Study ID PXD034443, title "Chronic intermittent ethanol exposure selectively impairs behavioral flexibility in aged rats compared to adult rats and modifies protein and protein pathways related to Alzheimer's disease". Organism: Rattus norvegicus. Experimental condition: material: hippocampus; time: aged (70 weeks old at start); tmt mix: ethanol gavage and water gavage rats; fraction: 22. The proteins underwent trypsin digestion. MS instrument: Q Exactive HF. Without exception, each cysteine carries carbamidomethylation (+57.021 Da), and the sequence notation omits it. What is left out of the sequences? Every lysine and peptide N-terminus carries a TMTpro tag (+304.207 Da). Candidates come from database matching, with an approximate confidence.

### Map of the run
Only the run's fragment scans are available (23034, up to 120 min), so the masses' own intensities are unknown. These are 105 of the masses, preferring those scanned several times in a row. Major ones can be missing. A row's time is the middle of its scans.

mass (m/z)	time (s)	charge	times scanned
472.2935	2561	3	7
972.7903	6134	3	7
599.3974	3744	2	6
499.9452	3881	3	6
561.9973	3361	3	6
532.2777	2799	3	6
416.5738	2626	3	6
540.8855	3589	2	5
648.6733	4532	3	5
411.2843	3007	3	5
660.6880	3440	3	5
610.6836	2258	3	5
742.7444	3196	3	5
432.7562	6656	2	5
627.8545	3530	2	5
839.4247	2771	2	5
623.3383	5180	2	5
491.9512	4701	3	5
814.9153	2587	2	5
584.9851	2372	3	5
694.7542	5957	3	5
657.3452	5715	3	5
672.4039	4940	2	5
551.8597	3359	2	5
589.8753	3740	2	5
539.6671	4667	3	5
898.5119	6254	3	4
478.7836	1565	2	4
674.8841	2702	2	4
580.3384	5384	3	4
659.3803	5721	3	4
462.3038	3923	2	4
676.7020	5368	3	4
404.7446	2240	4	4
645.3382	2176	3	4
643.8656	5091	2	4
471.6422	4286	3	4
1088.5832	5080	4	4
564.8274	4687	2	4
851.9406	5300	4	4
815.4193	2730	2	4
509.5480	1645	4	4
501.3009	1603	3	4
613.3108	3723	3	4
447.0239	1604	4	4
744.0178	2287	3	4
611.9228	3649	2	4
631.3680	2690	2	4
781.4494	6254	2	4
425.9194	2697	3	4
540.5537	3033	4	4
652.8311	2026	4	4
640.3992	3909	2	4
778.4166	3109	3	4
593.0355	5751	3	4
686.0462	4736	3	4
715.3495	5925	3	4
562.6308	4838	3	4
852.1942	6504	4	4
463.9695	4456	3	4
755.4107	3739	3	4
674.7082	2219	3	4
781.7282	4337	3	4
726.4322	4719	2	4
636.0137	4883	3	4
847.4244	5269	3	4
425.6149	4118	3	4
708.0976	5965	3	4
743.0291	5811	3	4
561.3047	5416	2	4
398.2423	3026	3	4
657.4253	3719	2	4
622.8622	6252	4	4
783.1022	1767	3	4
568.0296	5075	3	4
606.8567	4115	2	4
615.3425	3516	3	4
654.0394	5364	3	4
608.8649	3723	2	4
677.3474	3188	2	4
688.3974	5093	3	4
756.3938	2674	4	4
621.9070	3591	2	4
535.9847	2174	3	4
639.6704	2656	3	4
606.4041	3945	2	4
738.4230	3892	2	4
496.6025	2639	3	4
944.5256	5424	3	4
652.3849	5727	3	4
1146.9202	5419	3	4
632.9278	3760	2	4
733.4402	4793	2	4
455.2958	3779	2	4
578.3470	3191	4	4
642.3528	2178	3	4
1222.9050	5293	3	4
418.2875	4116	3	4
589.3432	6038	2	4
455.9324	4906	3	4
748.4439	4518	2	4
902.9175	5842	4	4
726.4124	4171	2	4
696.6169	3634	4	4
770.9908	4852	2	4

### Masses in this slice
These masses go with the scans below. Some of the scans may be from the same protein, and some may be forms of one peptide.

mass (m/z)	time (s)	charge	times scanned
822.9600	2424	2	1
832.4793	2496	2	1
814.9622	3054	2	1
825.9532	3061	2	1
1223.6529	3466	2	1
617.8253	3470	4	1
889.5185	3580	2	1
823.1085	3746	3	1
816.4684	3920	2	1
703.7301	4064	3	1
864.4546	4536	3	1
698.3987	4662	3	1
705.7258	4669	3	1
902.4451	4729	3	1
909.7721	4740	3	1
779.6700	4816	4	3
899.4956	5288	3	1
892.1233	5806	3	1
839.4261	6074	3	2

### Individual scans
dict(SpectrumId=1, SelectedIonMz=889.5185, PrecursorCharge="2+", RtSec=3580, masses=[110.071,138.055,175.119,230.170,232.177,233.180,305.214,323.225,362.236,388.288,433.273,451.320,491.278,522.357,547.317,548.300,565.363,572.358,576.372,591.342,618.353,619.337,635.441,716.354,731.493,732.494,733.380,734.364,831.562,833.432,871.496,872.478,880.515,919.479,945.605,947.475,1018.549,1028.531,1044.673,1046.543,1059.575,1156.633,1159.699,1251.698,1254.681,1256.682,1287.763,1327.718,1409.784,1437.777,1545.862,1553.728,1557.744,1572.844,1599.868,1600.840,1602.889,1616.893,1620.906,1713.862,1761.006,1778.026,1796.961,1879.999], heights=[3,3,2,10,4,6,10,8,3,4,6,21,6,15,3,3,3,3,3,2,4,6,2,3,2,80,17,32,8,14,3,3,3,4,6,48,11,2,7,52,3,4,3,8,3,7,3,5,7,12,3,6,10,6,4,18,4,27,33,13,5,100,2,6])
Sequence: GEGADVNVPLAK
Reliability: 99%
Matched peaks:
y1	451.320
y2	522.357
y3	635.441
y4	732.494
y5	831.562
y6	945.605
y7	1044.673
y8	1159.699
y10	1287.763
b1	362.236
b2	491.278
b3	548.300
b4	619.337
b5	734.364
b6	833.432
b7	947.475
b8	1046.543
b10	1256.682
b11	1327.718
b5-H2O	716.354
b8-H2O	1028.531
a4	591.342
a7	919.479
a8	1018.549
parent-H2O^2	880.515
parent	1778.026
tag ion	305.214

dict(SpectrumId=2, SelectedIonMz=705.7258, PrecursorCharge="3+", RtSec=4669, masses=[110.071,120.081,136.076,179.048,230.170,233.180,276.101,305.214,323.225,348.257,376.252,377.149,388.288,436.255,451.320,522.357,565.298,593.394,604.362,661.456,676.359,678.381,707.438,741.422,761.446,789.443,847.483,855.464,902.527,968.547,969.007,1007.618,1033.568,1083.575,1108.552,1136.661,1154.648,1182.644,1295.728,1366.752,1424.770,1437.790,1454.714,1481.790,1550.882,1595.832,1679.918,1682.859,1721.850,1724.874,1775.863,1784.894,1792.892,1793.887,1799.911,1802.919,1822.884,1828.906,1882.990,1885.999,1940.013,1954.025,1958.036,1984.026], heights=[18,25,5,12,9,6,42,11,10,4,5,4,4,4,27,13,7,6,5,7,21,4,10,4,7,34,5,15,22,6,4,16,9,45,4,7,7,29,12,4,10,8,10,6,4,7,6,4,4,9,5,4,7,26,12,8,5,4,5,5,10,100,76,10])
Sequence: unidentified

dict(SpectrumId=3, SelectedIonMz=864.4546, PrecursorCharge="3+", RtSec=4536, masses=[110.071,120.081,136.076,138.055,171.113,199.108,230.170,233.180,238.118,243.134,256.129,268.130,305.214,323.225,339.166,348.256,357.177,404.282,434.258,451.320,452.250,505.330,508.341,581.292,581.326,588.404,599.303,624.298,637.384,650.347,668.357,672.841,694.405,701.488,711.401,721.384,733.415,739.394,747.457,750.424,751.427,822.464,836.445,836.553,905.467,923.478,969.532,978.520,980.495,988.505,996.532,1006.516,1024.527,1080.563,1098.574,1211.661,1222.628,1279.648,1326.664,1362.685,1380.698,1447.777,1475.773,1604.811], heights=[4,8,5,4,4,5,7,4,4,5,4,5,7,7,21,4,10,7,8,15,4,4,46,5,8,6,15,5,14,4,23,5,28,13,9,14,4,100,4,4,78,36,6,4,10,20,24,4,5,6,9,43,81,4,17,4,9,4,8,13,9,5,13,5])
Sequence: EFSAPSTPTGTLEFAGGEGK
Reliability: 99%
Matched peaks:
y1	451.320
y2	508.341
y3	637.384
y4	694.405
y5	751.427
y6	822.464
y7	969.532
y8	1098.574
y9	1211.661
b1	434.258
b2	581.326
b3	668.357
b4	739.394
b5	836.445
b6	923.478
b7	1024.527
b9	1222.628
b10	1279.648
b11	1380.698
y5-H2O	733.415
y8-H2O	1080.563
b3-H2O	650.347
b4-H2O	721.384
b6-H2O	905.467
b7-H2O	1006.516
b11-H2O	1362.685
b12-H2O	1475.773
b13-H2O	1604.811
a4	711.401
a7	996.532
internal TP-CO	171.113
internal TP	199.108
internal SAP-H2O	238.118
internal LE	243.134
internal SAP	256.129
internal APST	357.177
internal PTGTLE	599.303
F immonium	120.081
tag ion	305.214

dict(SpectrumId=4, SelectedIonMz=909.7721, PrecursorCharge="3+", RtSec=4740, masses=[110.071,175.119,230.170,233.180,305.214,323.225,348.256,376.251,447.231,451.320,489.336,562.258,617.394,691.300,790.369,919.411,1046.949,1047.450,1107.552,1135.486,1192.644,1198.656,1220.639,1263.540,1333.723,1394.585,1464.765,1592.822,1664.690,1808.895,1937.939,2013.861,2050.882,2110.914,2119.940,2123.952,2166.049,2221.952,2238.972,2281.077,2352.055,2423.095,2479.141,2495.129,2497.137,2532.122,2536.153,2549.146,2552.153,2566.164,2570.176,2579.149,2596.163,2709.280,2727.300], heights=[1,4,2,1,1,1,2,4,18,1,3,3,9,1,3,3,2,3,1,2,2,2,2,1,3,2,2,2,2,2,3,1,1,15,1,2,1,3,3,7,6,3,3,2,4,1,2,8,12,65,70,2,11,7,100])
Sequence: no peptide assigned

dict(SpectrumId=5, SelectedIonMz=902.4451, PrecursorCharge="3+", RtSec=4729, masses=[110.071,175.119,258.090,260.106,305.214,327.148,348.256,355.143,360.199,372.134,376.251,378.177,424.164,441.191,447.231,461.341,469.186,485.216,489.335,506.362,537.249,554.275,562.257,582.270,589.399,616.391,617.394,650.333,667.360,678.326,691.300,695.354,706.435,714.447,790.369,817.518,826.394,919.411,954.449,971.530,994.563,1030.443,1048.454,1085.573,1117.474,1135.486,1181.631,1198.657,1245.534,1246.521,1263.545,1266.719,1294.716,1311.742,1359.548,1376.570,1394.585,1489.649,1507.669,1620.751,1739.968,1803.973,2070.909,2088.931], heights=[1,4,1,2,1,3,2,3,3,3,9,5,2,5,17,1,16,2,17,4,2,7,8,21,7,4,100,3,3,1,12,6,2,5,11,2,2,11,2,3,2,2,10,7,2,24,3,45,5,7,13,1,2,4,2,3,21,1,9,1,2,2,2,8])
Sequence: ALQPPCNLLMQSEEVEDSGGAR
Reliability: 99%
Matched peaks:
y1	175.119
y4	360.199
y5	447.231
y6	562.257
y7	691.300
y8	790.369
y9	919.411
y10	1048.454
y11	1135.486
y12	1263.545
y13	1394.585
y14	1507.669
y15	1620.751
y19	2088.931
b1	376.251
b2	489.335
b3	617.394
b4	714.447
b6	971.530
b7	1085.573
b8	1198.657
b9	1311.742
y10-H2O	1030.443
y11-H2O	1117.474
y12-H2O	1245.534
y12-NH3	1246.521
y13-H2O	1376.570
y14-H2O	1489.649
y19-H2O	2070.909
b8-NH3	1181.631
b9-NH3	1294.716
a1	348.256
a2	461.341
a3	589.399
internal PC	258.090
internal MQ	260.106
internal PPC	355.143
internal PCN	372.134
internal PPCN	469.186
internal PCNL	485.216
internal PPCNL	582.270
internal PPCNLL	695.354
tag ion	305.214

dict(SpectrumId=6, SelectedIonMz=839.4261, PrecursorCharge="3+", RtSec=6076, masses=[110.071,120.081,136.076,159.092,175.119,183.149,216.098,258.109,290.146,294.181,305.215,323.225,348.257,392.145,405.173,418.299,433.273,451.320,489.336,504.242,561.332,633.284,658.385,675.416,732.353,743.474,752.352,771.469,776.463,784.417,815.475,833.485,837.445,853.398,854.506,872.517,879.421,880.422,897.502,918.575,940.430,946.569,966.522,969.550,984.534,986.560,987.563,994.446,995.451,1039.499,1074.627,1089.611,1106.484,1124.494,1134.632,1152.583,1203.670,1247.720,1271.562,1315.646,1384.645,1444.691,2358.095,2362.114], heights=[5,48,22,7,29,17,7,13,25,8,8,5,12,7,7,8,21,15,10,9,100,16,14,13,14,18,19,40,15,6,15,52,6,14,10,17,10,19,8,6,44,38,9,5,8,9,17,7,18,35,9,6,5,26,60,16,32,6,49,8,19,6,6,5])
Sequence: QQPITNFLFEDFVEVDDR
Reliability: 99%
Matched peaks:
y1	175.119
y2	290.146
y3	405.173
y4	504.242
y5	633.284
y6	732.353
y7	879.421
y8	994.446
b1	433.273
b2	561.332
b3	658.385
b4	771.469
b5	872.517
b6	986.560
b5-H2O	854.506
a4	743.474
internal FED	392.145
F immonium	120.081
tag ion	305.215
Looks chimeric with: LAWTGIQEYLVSTGFNQMR, 3+, precursor 840.11. Ions: b2 489.336, b3 675.416, y6 752.352, b4 776.463, b5 833.485, y7 853.398, y8 940.430, b6 946.569, y9 1039.499, b7 1074.627, y10 1152.583, b8 1203.670, y11 1315.646, y12 1444.691

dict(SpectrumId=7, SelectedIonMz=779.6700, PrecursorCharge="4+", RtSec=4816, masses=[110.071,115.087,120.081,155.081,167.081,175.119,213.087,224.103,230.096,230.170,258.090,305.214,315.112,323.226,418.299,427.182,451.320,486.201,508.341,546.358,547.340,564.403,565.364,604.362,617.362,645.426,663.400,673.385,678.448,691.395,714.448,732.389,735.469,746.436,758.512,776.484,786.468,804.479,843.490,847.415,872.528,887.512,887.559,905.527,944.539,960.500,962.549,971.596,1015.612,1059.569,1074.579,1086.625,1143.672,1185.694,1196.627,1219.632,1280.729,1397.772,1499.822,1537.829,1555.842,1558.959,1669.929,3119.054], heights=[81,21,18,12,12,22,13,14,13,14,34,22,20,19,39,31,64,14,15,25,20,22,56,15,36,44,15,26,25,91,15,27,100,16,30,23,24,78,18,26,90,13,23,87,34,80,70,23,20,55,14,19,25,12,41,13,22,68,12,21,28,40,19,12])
Sequence: IEGSITGPCVEIGTPDVDVHGLGGK
Reliability: 99%
Matched peaks:
y1	451.320
y2	508.341
y3	565.364
y4	678.448
y5	735.469
y6	872.528
y7	971.596
y8	1086.625
y9	1185.694
y11	1397.772
y13	1555.842
b1	418.299
b2	547.340
b3	604.362
b4	691.395
b5	804.479
b6	905.527
b7	962.549
b9	1219.632
y13-H2O	1537.829
b4-H2O	673.385
b5-H2O	786.468
b6-H2O	887.512
b7-H2O	944.539
a4	663.400
a5	776.484
internal GP	155.081
internal PD	213.087
internal PC-CO	230.096
internal PC	258.090
internal GPC	315.112
internal PDVD	427.182
internal PCVE	486.201
H immonium	110.071
tag ion	305.214

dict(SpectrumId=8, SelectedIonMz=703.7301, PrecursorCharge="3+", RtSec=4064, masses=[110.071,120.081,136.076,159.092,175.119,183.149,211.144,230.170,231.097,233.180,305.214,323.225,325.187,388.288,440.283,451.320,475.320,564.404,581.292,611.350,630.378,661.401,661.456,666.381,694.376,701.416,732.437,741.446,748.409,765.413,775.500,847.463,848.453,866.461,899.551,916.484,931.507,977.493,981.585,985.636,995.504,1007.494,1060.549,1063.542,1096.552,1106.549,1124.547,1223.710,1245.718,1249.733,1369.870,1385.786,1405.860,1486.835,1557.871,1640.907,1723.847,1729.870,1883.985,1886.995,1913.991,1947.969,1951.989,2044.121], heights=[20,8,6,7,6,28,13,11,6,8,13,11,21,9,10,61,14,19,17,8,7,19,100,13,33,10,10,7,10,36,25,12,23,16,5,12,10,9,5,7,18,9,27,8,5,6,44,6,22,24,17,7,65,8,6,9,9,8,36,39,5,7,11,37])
Sequence: M[+15.9949]EIATEEPLNPIK
Reliability: 99%
Matched peaks:
y1	451.320
y2	564.404
y3	661.456
y4	775.500
y6	985.636
b2	581.292
b3	694.376
b4	765.413
b5	866.461
b6	995.504
b7	1124.547
y12-NH3	1640.907
b3-CH4SO	630.378
b4-CH4SO	701.416
b5-H2O	848.453
b6-CH4SO	931.507
b6-H2O	977.493
b7-CH4SO	1060.549
a3	666.381
a7	1096.552
internal PLN	325.187
tag ion	305.214

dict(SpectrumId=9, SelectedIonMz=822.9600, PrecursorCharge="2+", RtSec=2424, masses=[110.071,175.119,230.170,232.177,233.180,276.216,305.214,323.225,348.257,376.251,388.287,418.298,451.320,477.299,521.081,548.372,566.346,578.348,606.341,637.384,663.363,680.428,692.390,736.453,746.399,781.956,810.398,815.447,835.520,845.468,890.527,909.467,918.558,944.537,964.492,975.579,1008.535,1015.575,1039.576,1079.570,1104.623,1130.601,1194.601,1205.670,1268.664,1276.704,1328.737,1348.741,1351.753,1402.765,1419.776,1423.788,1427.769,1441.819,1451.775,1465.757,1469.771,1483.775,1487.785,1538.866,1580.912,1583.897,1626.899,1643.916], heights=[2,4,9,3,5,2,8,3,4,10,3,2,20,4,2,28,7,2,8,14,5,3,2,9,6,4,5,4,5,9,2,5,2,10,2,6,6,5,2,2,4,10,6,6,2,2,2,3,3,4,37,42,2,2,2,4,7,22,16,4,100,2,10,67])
Sequence: ATEGM[+15.9949]VVADK
Reliability: 99%
Matched peaks:
y1	451.320
y2	566.346
y3	637.384
y4	736.453
y5	835.520
y7	1039.576
b1	376.251
b2	477.299
b3	606.341
b4	663.363
b5	810.398
b6	909.467
b7	1008.535
b8	1079.570
b9	1194.601
y6-CH4SO	918.558
y7-CH4SO	975.579
y8-CH4SO	1104.623
y9-CH4SO	1205.670
b5-CH4SO	746.399
b6-CH4SO	845.468
b7-CH4SO	944.537
b8-CH4SO	1015.575
b9-CH4SO	1130.601
a1	348.257
a3	578.348
tag ion	305.214

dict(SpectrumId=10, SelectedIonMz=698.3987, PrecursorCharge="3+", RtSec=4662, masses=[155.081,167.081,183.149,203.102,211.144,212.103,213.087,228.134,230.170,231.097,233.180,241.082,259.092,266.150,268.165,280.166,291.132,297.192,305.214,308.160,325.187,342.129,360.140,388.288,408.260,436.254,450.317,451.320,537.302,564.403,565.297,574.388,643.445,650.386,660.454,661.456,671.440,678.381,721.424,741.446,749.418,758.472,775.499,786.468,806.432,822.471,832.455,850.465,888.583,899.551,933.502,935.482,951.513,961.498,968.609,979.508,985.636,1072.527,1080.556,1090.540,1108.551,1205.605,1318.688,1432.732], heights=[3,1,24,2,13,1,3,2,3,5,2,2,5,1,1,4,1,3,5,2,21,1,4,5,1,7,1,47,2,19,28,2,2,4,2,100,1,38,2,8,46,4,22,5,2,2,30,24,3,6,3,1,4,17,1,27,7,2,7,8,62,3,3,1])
Relative to scan 8, the neutral mass is about 15.99 Da lighter. Recurring here: that scan's y1, y2, y3, y4 and y6. Shifted by that mass: that scan's b2 to 565.297, b3 to 678.381, b4 to 749.418, b5 to 850.465, b6 to 979.508.
Sequence: MEIATEEPLNPIK
Reliability: 99%
Matched peaks:
y1	451.320
y2	564.403
y3	661.456
y4	775.499
y5	888.583
y6	985.636
b1	436.254
b2	565.297
b3	678.381
b4	749.418
b5	850.465
b6	979.508
b7	1108.551
b8	1205.605
b9	1318.688
b10	1432.732
y3-H2O	643.445
y4-NH3	758.472
y6-NH3	968.609
b5-H2O	832.455
b6-H2O	961.498
b7-H2O	1090.540
a1	408.260
a2	537.302
a3	650.386
a4	721.424
a5	822.471
a6	951.513
a7	1080.556
internal PL-CO	183.149
internal TE-CO	203.102
internal PL	211.144
internal NP	212.103
internal TE-H2O	213.087
internal LN	228.134
internal TE	231.097
internal EE-H2O	241.082
internal EE	259.092
internal PLN	325.187
internal TEE-H2O	342.129
internal TEE	360.140
tag ion	305.214

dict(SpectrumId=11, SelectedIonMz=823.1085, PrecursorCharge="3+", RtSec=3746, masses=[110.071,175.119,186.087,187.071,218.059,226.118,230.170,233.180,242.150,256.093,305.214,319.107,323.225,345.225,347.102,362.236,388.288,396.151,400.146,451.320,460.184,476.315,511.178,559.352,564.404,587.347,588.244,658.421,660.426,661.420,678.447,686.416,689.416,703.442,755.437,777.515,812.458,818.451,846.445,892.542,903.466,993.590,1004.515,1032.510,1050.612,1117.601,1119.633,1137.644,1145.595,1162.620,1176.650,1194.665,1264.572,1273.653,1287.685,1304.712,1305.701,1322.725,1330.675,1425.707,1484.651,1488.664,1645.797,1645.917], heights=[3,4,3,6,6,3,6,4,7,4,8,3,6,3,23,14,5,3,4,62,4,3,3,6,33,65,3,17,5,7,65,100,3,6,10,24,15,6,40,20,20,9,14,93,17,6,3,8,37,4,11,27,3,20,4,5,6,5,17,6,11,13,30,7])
Sequence: GPQVCGELQGSGTDVNLK
Reliability: 99%
Matched peaks:
y1	451.320
y2	564.404
y3	678.447
y4	777.515
y5	892.542
y6	993.590
y7	1050.612
y8	1137.644
y9	1194.665
y10	1322.725
b1	362.236
b3	587.347
b4	686.416
b5	846.445
b6	903.466
b7	1032.510
b8	1145.595
b9	1273.653
b10	1330.675
y3-NH3	661.420
y8-H2O	1119.633
y9-H2O	1176.650
y10-H2O	1304.712
y10-NH3	1305.701
a3	559.352
a4	658.421
a5	818.451
a7	1004.515
a8	1117.601
internal QG	186.087
internal GE	187.071
internal CG	218.059
internal PQ	226.118
internal LQ	242.150
internal CGE	347.102
internal CGEL	460.184
tag ion	305.214

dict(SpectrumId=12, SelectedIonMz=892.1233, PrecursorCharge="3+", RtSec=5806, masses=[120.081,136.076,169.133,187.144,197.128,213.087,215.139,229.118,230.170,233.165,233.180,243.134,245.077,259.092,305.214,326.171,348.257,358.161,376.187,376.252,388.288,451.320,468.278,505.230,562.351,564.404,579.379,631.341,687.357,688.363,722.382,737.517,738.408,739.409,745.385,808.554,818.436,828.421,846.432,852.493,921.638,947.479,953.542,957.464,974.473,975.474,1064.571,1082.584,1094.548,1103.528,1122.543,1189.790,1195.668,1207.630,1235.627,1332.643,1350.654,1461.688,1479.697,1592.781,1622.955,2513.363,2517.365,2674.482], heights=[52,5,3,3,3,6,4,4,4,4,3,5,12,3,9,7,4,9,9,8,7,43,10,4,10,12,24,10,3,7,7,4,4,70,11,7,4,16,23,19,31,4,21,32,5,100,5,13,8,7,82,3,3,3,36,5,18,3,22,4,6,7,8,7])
Sequence: YYGGTEFIDELETLCQK
Reliability: 99%
Matched peaks:
y1	451.320
y2	579.379
y3	739.409
y4	852.493
y5	953.542
y6	1082.584
y7	1195.668
b1	468.278
b2	631.341
b3	688.363
b4	745.385
b5	846.432
b6	975.474
b7	1122.543
b8	1235.627
b9	1350.654
b10	1479.697
b11	1592.781
y2-NH3	562.351
y3-NH3	722.382
y6-H2O	1064.571
b5-H2O	828.421
b6-H2O	957.464
b9-H2O	1332.643
b10-H2O	1461.688
a5	818.436
a6	947.479
a7	1094.548
a8	1207.630
internal TL-CO	187.144
internal TL-H2O	197.128
internal TL	215.139
internal ID	229.118
internal EL	243.134
internal DE	245.077
internal IDE	358.161
internal FID	376.187
internal EFID	505.230
F immonium	120.081
Y immonium	136.076
tag ion	305.214

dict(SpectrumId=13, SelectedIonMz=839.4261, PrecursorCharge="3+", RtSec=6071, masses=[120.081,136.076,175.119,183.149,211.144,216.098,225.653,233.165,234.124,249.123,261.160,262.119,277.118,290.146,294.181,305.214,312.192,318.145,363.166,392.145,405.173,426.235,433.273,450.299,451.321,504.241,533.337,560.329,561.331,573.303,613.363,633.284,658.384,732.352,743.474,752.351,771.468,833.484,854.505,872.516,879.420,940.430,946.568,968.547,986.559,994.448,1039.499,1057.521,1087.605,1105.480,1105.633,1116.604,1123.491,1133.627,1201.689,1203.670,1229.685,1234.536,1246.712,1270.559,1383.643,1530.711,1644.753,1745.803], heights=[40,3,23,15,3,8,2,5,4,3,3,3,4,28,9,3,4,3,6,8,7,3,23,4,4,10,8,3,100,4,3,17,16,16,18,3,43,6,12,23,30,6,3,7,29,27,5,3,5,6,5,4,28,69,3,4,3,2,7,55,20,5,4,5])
Same precursor as scan 6 and at about the same time. The peaks in common include scan 6's y1, y2, y3, y4, y5, y6, y7 and y8.
Sequence: QQPITNFLFEDFVEVDDR
Reliability: 99%
Matched peaks:
y1	175.119
y2	290.146
y3	405.173
y4	504.241
y5	633.284
y6	732.352
y7	879.420
y8	994.448
y9	1123.491
y10	1270.559
y11	1383.643
y12	1530.711
y13	1644.753
y14	1745.803
b1	433.273
b2	561.331
b3	658.384
b4	771.468
b5	872.516
b6	986.559
b7	1133.627
b8	1246.712
y9-H2O	1105.480
b5-H2O	854.505
b6-H2O	968.547
b7-NH3	1116.604
b8-NH3	1229.685
a2	533.337
a4	743.474
a7	1105.633
internal PI-CO	183.149
internal PI	211.144
internal TN	216.098
internal FL-CO	233.165
internal NF-CO	234.124
internal FE-CO	249.123
internal FL	261.160
internal NF	262.119
internal FE	277.118
internal PIT-H2O	294.181
internal PIT	312.192
internal TNF	363.166
internal FED	392.145
internal PITN	426.235
internal PITNF	573.303
F immonium	120.081
tag ion	305.214
Looks chimeric with: LAWTGIQEYLVSTGFNQMR, 3+, precursor 840.11. Ions: y6 752.351, b5 833.484, y8 940.430, b6 946.568, y9 1039.499, b8 1203.670

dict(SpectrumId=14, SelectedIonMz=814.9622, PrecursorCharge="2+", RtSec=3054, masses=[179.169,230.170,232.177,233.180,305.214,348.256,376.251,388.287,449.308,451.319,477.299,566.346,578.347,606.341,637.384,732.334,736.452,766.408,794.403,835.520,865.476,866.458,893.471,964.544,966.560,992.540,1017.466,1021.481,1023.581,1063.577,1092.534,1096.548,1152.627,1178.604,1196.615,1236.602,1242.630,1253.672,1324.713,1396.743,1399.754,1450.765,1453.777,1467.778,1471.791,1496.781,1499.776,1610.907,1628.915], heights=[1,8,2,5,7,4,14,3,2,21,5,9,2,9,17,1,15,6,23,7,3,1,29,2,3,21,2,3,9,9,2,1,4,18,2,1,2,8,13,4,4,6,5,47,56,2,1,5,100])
Relative to scan 9, the neutral mass is about 16.00 Da lighter. Recurring here: scan 9's b1, b2, b3, y1, y2, y3, y4 and y5. Shifted by that mass: that scan's b5 to 794.403, b6 to 893.471, b7 to 992.540, b8 to 1063.577, b9 to 1178.604.
Sequence: ATEGMVVADK
Reliability: 99%
Matched peaks:
y1	451.319
y2	566.346
y3	637.384
y4	736.452
y5	835.520
y6	966.560
y7	1023.581
y8	1152.627
y9	1253.672
b1	376.251
b2	477.299
b3	606.341
b5	794.403
b6	893.471
b7	992.540
b8	1063.577
b9	1178.604
a1	348.256
a2	449.308
a3	578.347
a5	766.408
a6	865.476
a7	964.544
parent	1628.915
tag ion	305.214

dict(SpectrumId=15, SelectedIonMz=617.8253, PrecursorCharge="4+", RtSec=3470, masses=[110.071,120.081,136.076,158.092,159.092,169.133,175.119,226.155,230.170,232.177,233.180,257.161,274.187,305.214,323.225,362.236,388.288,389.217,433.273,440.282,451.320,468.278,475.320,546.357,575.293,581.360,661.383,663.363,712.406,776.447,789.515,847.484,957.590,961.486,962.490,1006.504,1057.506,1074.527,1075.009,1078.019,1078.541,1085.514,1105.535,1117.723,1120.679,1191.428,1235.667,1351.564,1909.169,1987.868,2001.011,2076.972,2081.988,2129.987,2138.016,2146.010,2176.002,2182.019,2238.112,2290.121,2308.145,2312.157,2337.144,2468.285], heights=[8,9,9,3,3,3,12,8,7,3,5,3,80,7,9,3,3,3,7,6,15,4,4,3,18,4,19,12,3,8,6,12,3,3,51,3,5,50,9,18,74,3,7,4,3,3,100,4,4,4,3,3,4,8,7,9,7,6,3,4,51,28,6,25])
Sequence: YLMEEDEDAYKK with a sodium ion in place of a proton (+21.982 Da); the site is not settled
Reliability: 40%
Matched peaks:
y1	451.320
y4	1117.723
y11	2001.011
b1	468.278
b2	581.360
b3	712.406
b6	1085.514
b8	1351.564
a1	440.282
parent	2468.285
Y immonium	136.076
tag ion	305.214

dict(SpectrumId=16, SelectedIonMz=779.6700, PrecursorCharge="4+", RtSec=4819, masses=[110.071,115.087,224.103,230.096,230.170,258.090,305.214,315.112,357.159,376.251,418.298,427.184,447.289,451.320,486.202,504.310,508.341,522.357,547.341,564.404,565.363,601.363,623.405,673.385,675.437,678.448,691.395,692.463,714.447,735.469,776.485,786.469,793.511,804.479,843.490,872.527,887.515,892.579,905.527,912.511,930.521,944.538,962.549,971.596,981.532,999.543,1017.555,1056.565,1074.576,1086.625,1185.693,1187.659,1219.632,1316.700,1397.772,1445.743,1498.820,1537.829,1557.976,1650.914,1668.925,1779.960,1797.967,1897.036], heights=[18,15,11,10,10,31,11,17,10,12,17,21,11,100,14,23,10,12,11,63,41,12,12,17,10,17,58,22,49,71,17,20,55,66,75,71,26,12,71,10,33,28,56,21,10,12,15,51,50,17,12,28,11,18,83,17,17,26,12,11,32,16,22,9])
The same precursor as scan 7 and at about the same time. Shared peaks include scan 7's y3, y4, y5, y6, y7, y8, y9 and y11.
Sequence: IEGSITGPCVEIGTPDVDVHGLGGK
Reliability: 99%
Matched peaks:
y1	451.320
y2	508.341
y3	565.363
y4	678.448
y5	735.469
y6	872.527
y7	971.596
y8	1086.625
y9	1185.693
y11	1397.772
y12	1498.820
y14	1668.925
y15	1797.967
y16	1897.036
b1	418.298
b2	547.341
b4	691.395
b5	804.479
b6	905.527
b7	962.549
b9	1219.632
y13-H2O	1537.829
y14-H2O	1650.914
y15-H2O	1779.960
b4-H2O	673.385
b5-H2O	786.469
b6-H2O	887.515
b7-H2O	944.538
a5	776.485
internal PC-CO	230.096
internal PC	258.090
internal GPC	315.112
internal PCV	357.159
internal PDVD	427.184
internal PCVE	486.202
H immonium	110.071
tag ion	305.214
Looks chimeric with: AAGPLESSGIEEVTQLK, 3+, precursor 779.78. Ions: b2 447.289, b3 504.310, y2 564.404, b4 601.363, y3 692.463, b5 714.447, y4 793.511, b6 843.490, y5 892.579, b7 930.521, b8 1017.555, b9 1074.576, b10 1187.659, b11 1316.700, b12 1445.743

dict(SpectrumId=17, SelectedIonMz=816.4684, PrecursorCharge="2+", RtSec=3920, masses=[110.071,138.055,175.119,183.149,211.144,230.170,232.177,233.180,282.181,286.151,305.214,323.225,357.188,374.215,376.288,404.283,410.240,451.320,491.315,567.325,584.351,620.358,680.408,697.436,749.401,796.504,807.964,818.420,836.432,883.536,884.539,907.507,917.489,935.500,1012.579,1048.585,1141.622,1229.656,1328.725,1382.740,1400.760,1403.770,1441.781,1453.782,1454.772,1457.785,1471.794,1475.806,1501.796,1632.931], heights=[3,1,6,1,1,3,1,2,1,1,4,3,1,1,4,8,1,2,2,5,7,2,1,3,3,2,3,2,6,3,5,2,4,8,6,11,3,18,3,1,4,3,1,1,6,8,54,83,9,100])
Sequence: VSEESVLPLAQR
Reliability: 99%
Matched peaks:
y1	175.119
y3	374.215
y5	584.351
y6	697.436
y7	796.504
y8	883.536
y9	1012.579
y10	1141.622
b1	404.283
b2	491.315
b3	620.358
b4	749.401
b5	836.432
b6	935.500
b7	1048.585
y2-NH3	286.151
y3-NH3	357.188
y5-NH3	567.325
y6-NH3	680.408
b5-H2O	818.420
b6-H2O	917.489
a1	376.288
a6	907.507
internal PLA	282.181
internal PLAQ	410.240
tag ion	305.214

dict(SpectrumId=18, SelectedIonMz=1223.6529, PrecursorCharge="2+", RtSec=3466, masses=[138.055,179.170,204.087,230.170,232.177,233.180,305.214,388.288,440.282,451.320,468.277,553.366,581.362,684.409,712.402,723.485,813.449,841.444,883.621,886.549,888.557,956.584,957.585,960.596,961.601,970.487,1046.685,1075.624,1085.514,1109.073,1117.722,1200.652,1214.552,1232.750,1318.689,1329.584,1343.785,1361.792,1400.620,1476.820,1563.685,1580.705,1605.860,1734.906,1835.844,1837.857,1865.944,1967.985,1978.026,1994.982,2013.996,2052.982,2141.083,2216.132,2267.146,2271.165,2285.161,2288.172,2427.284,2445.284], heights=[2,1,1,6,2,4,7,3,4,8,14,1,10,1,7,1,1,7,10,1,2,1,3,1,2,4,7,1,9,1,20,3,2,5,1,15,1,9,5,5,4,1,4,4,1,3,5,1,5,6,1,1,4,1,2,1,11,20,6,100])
Sequence: YLMEEDEDAYKK
Reliability: 99%
Matched peaks:
y1	451.320
y2	883.621
y3	1046.685
y4	1117.722
y5	1232.750
y6	1361.792
y7	1476.820
y8	1605.860
y9	1734.906
y10	1865.944
b1	468.277
b2	581.362
b3	712.402
b4	841.444
b5	970.487
b6	1085.514
b7	1214.552
b8	1329.584
b9	1400.620
b10	1563.685
y6-H2O	1343.785
a1	440.282
a2	553.366
a3	684.409
a4	813.449
tag ion	305.214

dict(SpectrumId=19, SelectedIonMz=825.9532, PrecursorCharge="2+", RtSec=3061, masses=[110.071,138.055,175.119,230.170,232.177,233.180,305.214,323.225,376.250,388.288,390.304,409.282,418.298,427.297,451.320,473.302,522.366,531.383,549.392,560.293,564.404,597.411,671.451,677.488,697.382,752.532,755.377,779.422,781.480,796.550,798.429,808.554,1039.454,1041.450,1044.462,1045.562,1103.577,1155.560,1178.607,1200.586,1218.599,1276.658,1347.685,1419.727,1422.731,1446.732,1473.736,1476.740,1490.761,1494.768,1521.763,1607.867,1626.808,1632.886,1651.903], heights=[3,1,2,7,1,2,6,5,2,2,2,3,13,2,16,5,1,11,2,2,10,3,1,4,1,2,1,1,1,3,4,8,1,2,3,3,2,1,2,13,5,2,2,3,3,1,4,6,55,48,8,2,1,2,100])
Sequence: not identified

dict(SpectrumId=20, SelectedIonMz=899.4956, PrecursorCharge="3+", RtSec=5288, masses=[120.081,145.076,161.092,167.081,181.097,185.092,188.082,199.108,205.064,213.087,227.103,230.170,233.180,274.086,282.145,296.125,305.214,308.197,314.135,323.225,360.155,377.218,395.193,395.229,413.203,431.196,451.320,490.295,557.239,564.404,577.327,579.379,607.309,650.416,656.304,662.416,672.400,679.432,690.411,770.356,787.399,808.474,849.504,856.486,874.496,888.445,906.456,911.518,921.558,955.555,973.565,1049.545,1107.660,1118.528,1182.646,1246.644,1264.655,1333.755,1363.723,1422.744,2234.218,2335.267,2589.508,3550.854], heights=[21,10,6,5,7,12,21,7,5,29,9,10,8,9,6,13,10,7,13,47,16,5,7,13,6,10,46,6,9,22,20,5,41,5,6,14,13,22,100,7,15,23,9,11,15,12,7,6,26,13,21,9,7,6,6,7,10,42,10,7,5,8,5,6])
Sequence: GQSLPSVM[+15.9949]GSVPESVLEDIK
Reliability: 99%
Matched peaks:
y1	451.320
y2	564.404
y3	679.432
y4	808.474
y5	921.558
y7	1107.660
y9	1333.755
b2	490.295
b3	577.327
b4	690.411
b6	874.496
b7	973.565
b10	1264.655
b11	1363.723
b4-H2O	672.400
b6-H2O	856.486
b7-H2O	955.555
b10-H2O	1246.644
a4	662.416
internal PS-H2O	167.081
internal PS	185.092
internal PE-CO	199.108
internal M[+15.9949]G	205.064
internal PE	227.103
internal PES-H2O	296.125
internal PES	314.135
internal SVPE	413.203
internal PSVM[+15.9949]	431.196
tag ion	305.214

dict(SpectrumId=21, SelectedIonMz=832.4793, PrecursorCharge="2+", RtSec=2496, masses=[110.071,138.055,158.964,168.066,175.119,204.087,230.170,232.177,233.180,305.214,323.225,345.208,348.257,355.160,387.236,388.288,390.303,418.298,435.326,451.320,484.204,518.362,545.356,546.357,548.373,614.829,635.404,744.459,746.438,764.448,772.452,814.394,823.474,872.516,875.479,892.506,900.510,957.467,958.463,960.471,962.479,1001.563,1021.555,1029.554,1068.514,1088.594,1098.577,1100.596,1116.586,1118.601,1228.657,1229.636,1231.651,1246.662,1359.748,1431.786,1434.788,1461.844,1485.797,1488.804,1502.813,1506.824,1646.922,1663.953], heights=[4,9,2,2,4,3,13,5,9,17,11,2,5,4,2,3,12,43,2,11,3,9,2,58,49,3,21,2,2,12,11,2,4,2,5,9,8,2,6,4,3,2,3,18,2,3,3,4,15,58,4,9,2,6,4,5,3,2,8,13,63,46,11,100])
Sequence: LQPEQESPK
Reliability: 99%
Matched peaks:
y1	451.320
y2	548.373
y3	635.404
y4	764.448
y5	892.506
y6	1021.555
y7	1118.601
y8	1246.662
b1	418.298
b2	546.357
b4	772.452
b5	900.510
b6	1029.554
b7	1116.586
y4-H2O	746.438
y5-NH3	875.479
y7-H2O	1100.596
y8-H2O	1228.657
y8-NH3	1229.636
y8-H2O^2	614.829
b7-H2O	1098.577
a1	390.303
a2	518.362
a4	744.459
a5	872.516
a6	1001.563
a7	1088.594
parent-H2O^2	823.474
parent	1663.953
internal QPE	355.160
internal PEQE	484.204
tag ion	305.214

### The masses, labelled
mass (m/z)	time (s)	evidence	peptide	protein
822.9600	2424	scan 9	ATEGM[+15.9949]VVADK	Psmb7
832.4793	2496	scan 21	LQPEQESPK	Acin1
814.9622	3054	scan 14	ATEGMVVADK	Psmb7
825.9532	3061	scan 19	not assigned	-
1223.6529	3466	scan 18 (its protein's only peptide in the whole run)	YLMEEDEDAYKK	Rpl5 (rests on one peptide)
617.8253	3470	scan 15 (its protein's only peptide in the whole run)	YLMEEDEDAYKK with a sodium ion in place of a proton (+21.982 Da) (unlocalised) (only a guess)	Rpl5, if the peptide is right (rests on one peptide)
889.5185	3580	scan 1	GEGADVNVPLAK	Ahnak
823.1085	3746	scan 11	GPQVCGELQGSGTDVNLK	Ahnak
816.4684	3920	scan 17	VSEESVLPLAQR	Acin1
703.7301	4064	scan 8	M[+15.9949]EIATEEPLNPIK	Ppa2
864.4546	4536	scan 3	EFSAPSTPTGTLEFAGGEGK	Ahnak
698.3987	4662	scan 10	MEIATEEPLNPIK	Ppa2
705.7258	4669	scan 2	not assigned	-
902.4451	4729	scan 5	ALQPPCNLLMQSEEVEDSGGAR	Acsl6
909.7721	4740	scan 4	not assigned	-
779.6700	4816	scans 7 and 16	IEGSITGPCVEIGTPDVDVHGLGGK	Ahnak
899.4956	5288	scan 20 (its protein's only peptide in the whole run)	GQSLPSVM[+15.9949]GSVPESVLEDIK	Actr10 (rests on one peptide)
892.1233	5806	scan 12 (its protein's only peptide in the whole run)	YYGGTEFIDELETLCQK	Shmt1 (rests on one peptide)
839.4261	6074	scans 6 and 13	QQPITNFLFEDFVEVDDR	Smcr8

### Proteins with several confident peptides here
- Scans 1, 3, 7, 11 and 16: 4 peptides of AHNAK nucleoprotein (Ahnak, A0ABK0LFP9). These scans cover residues 446-470, 675-686, 5228-5245 and 5583-5602 of its 5678 residues.
- Scans 17 and 21: 2 peptides of Apoptotic chromatin condensation inducer in the nucleus (Acin1, E9PST5). These scans cover residues 496-507 and 724-732 of its 1339 residues.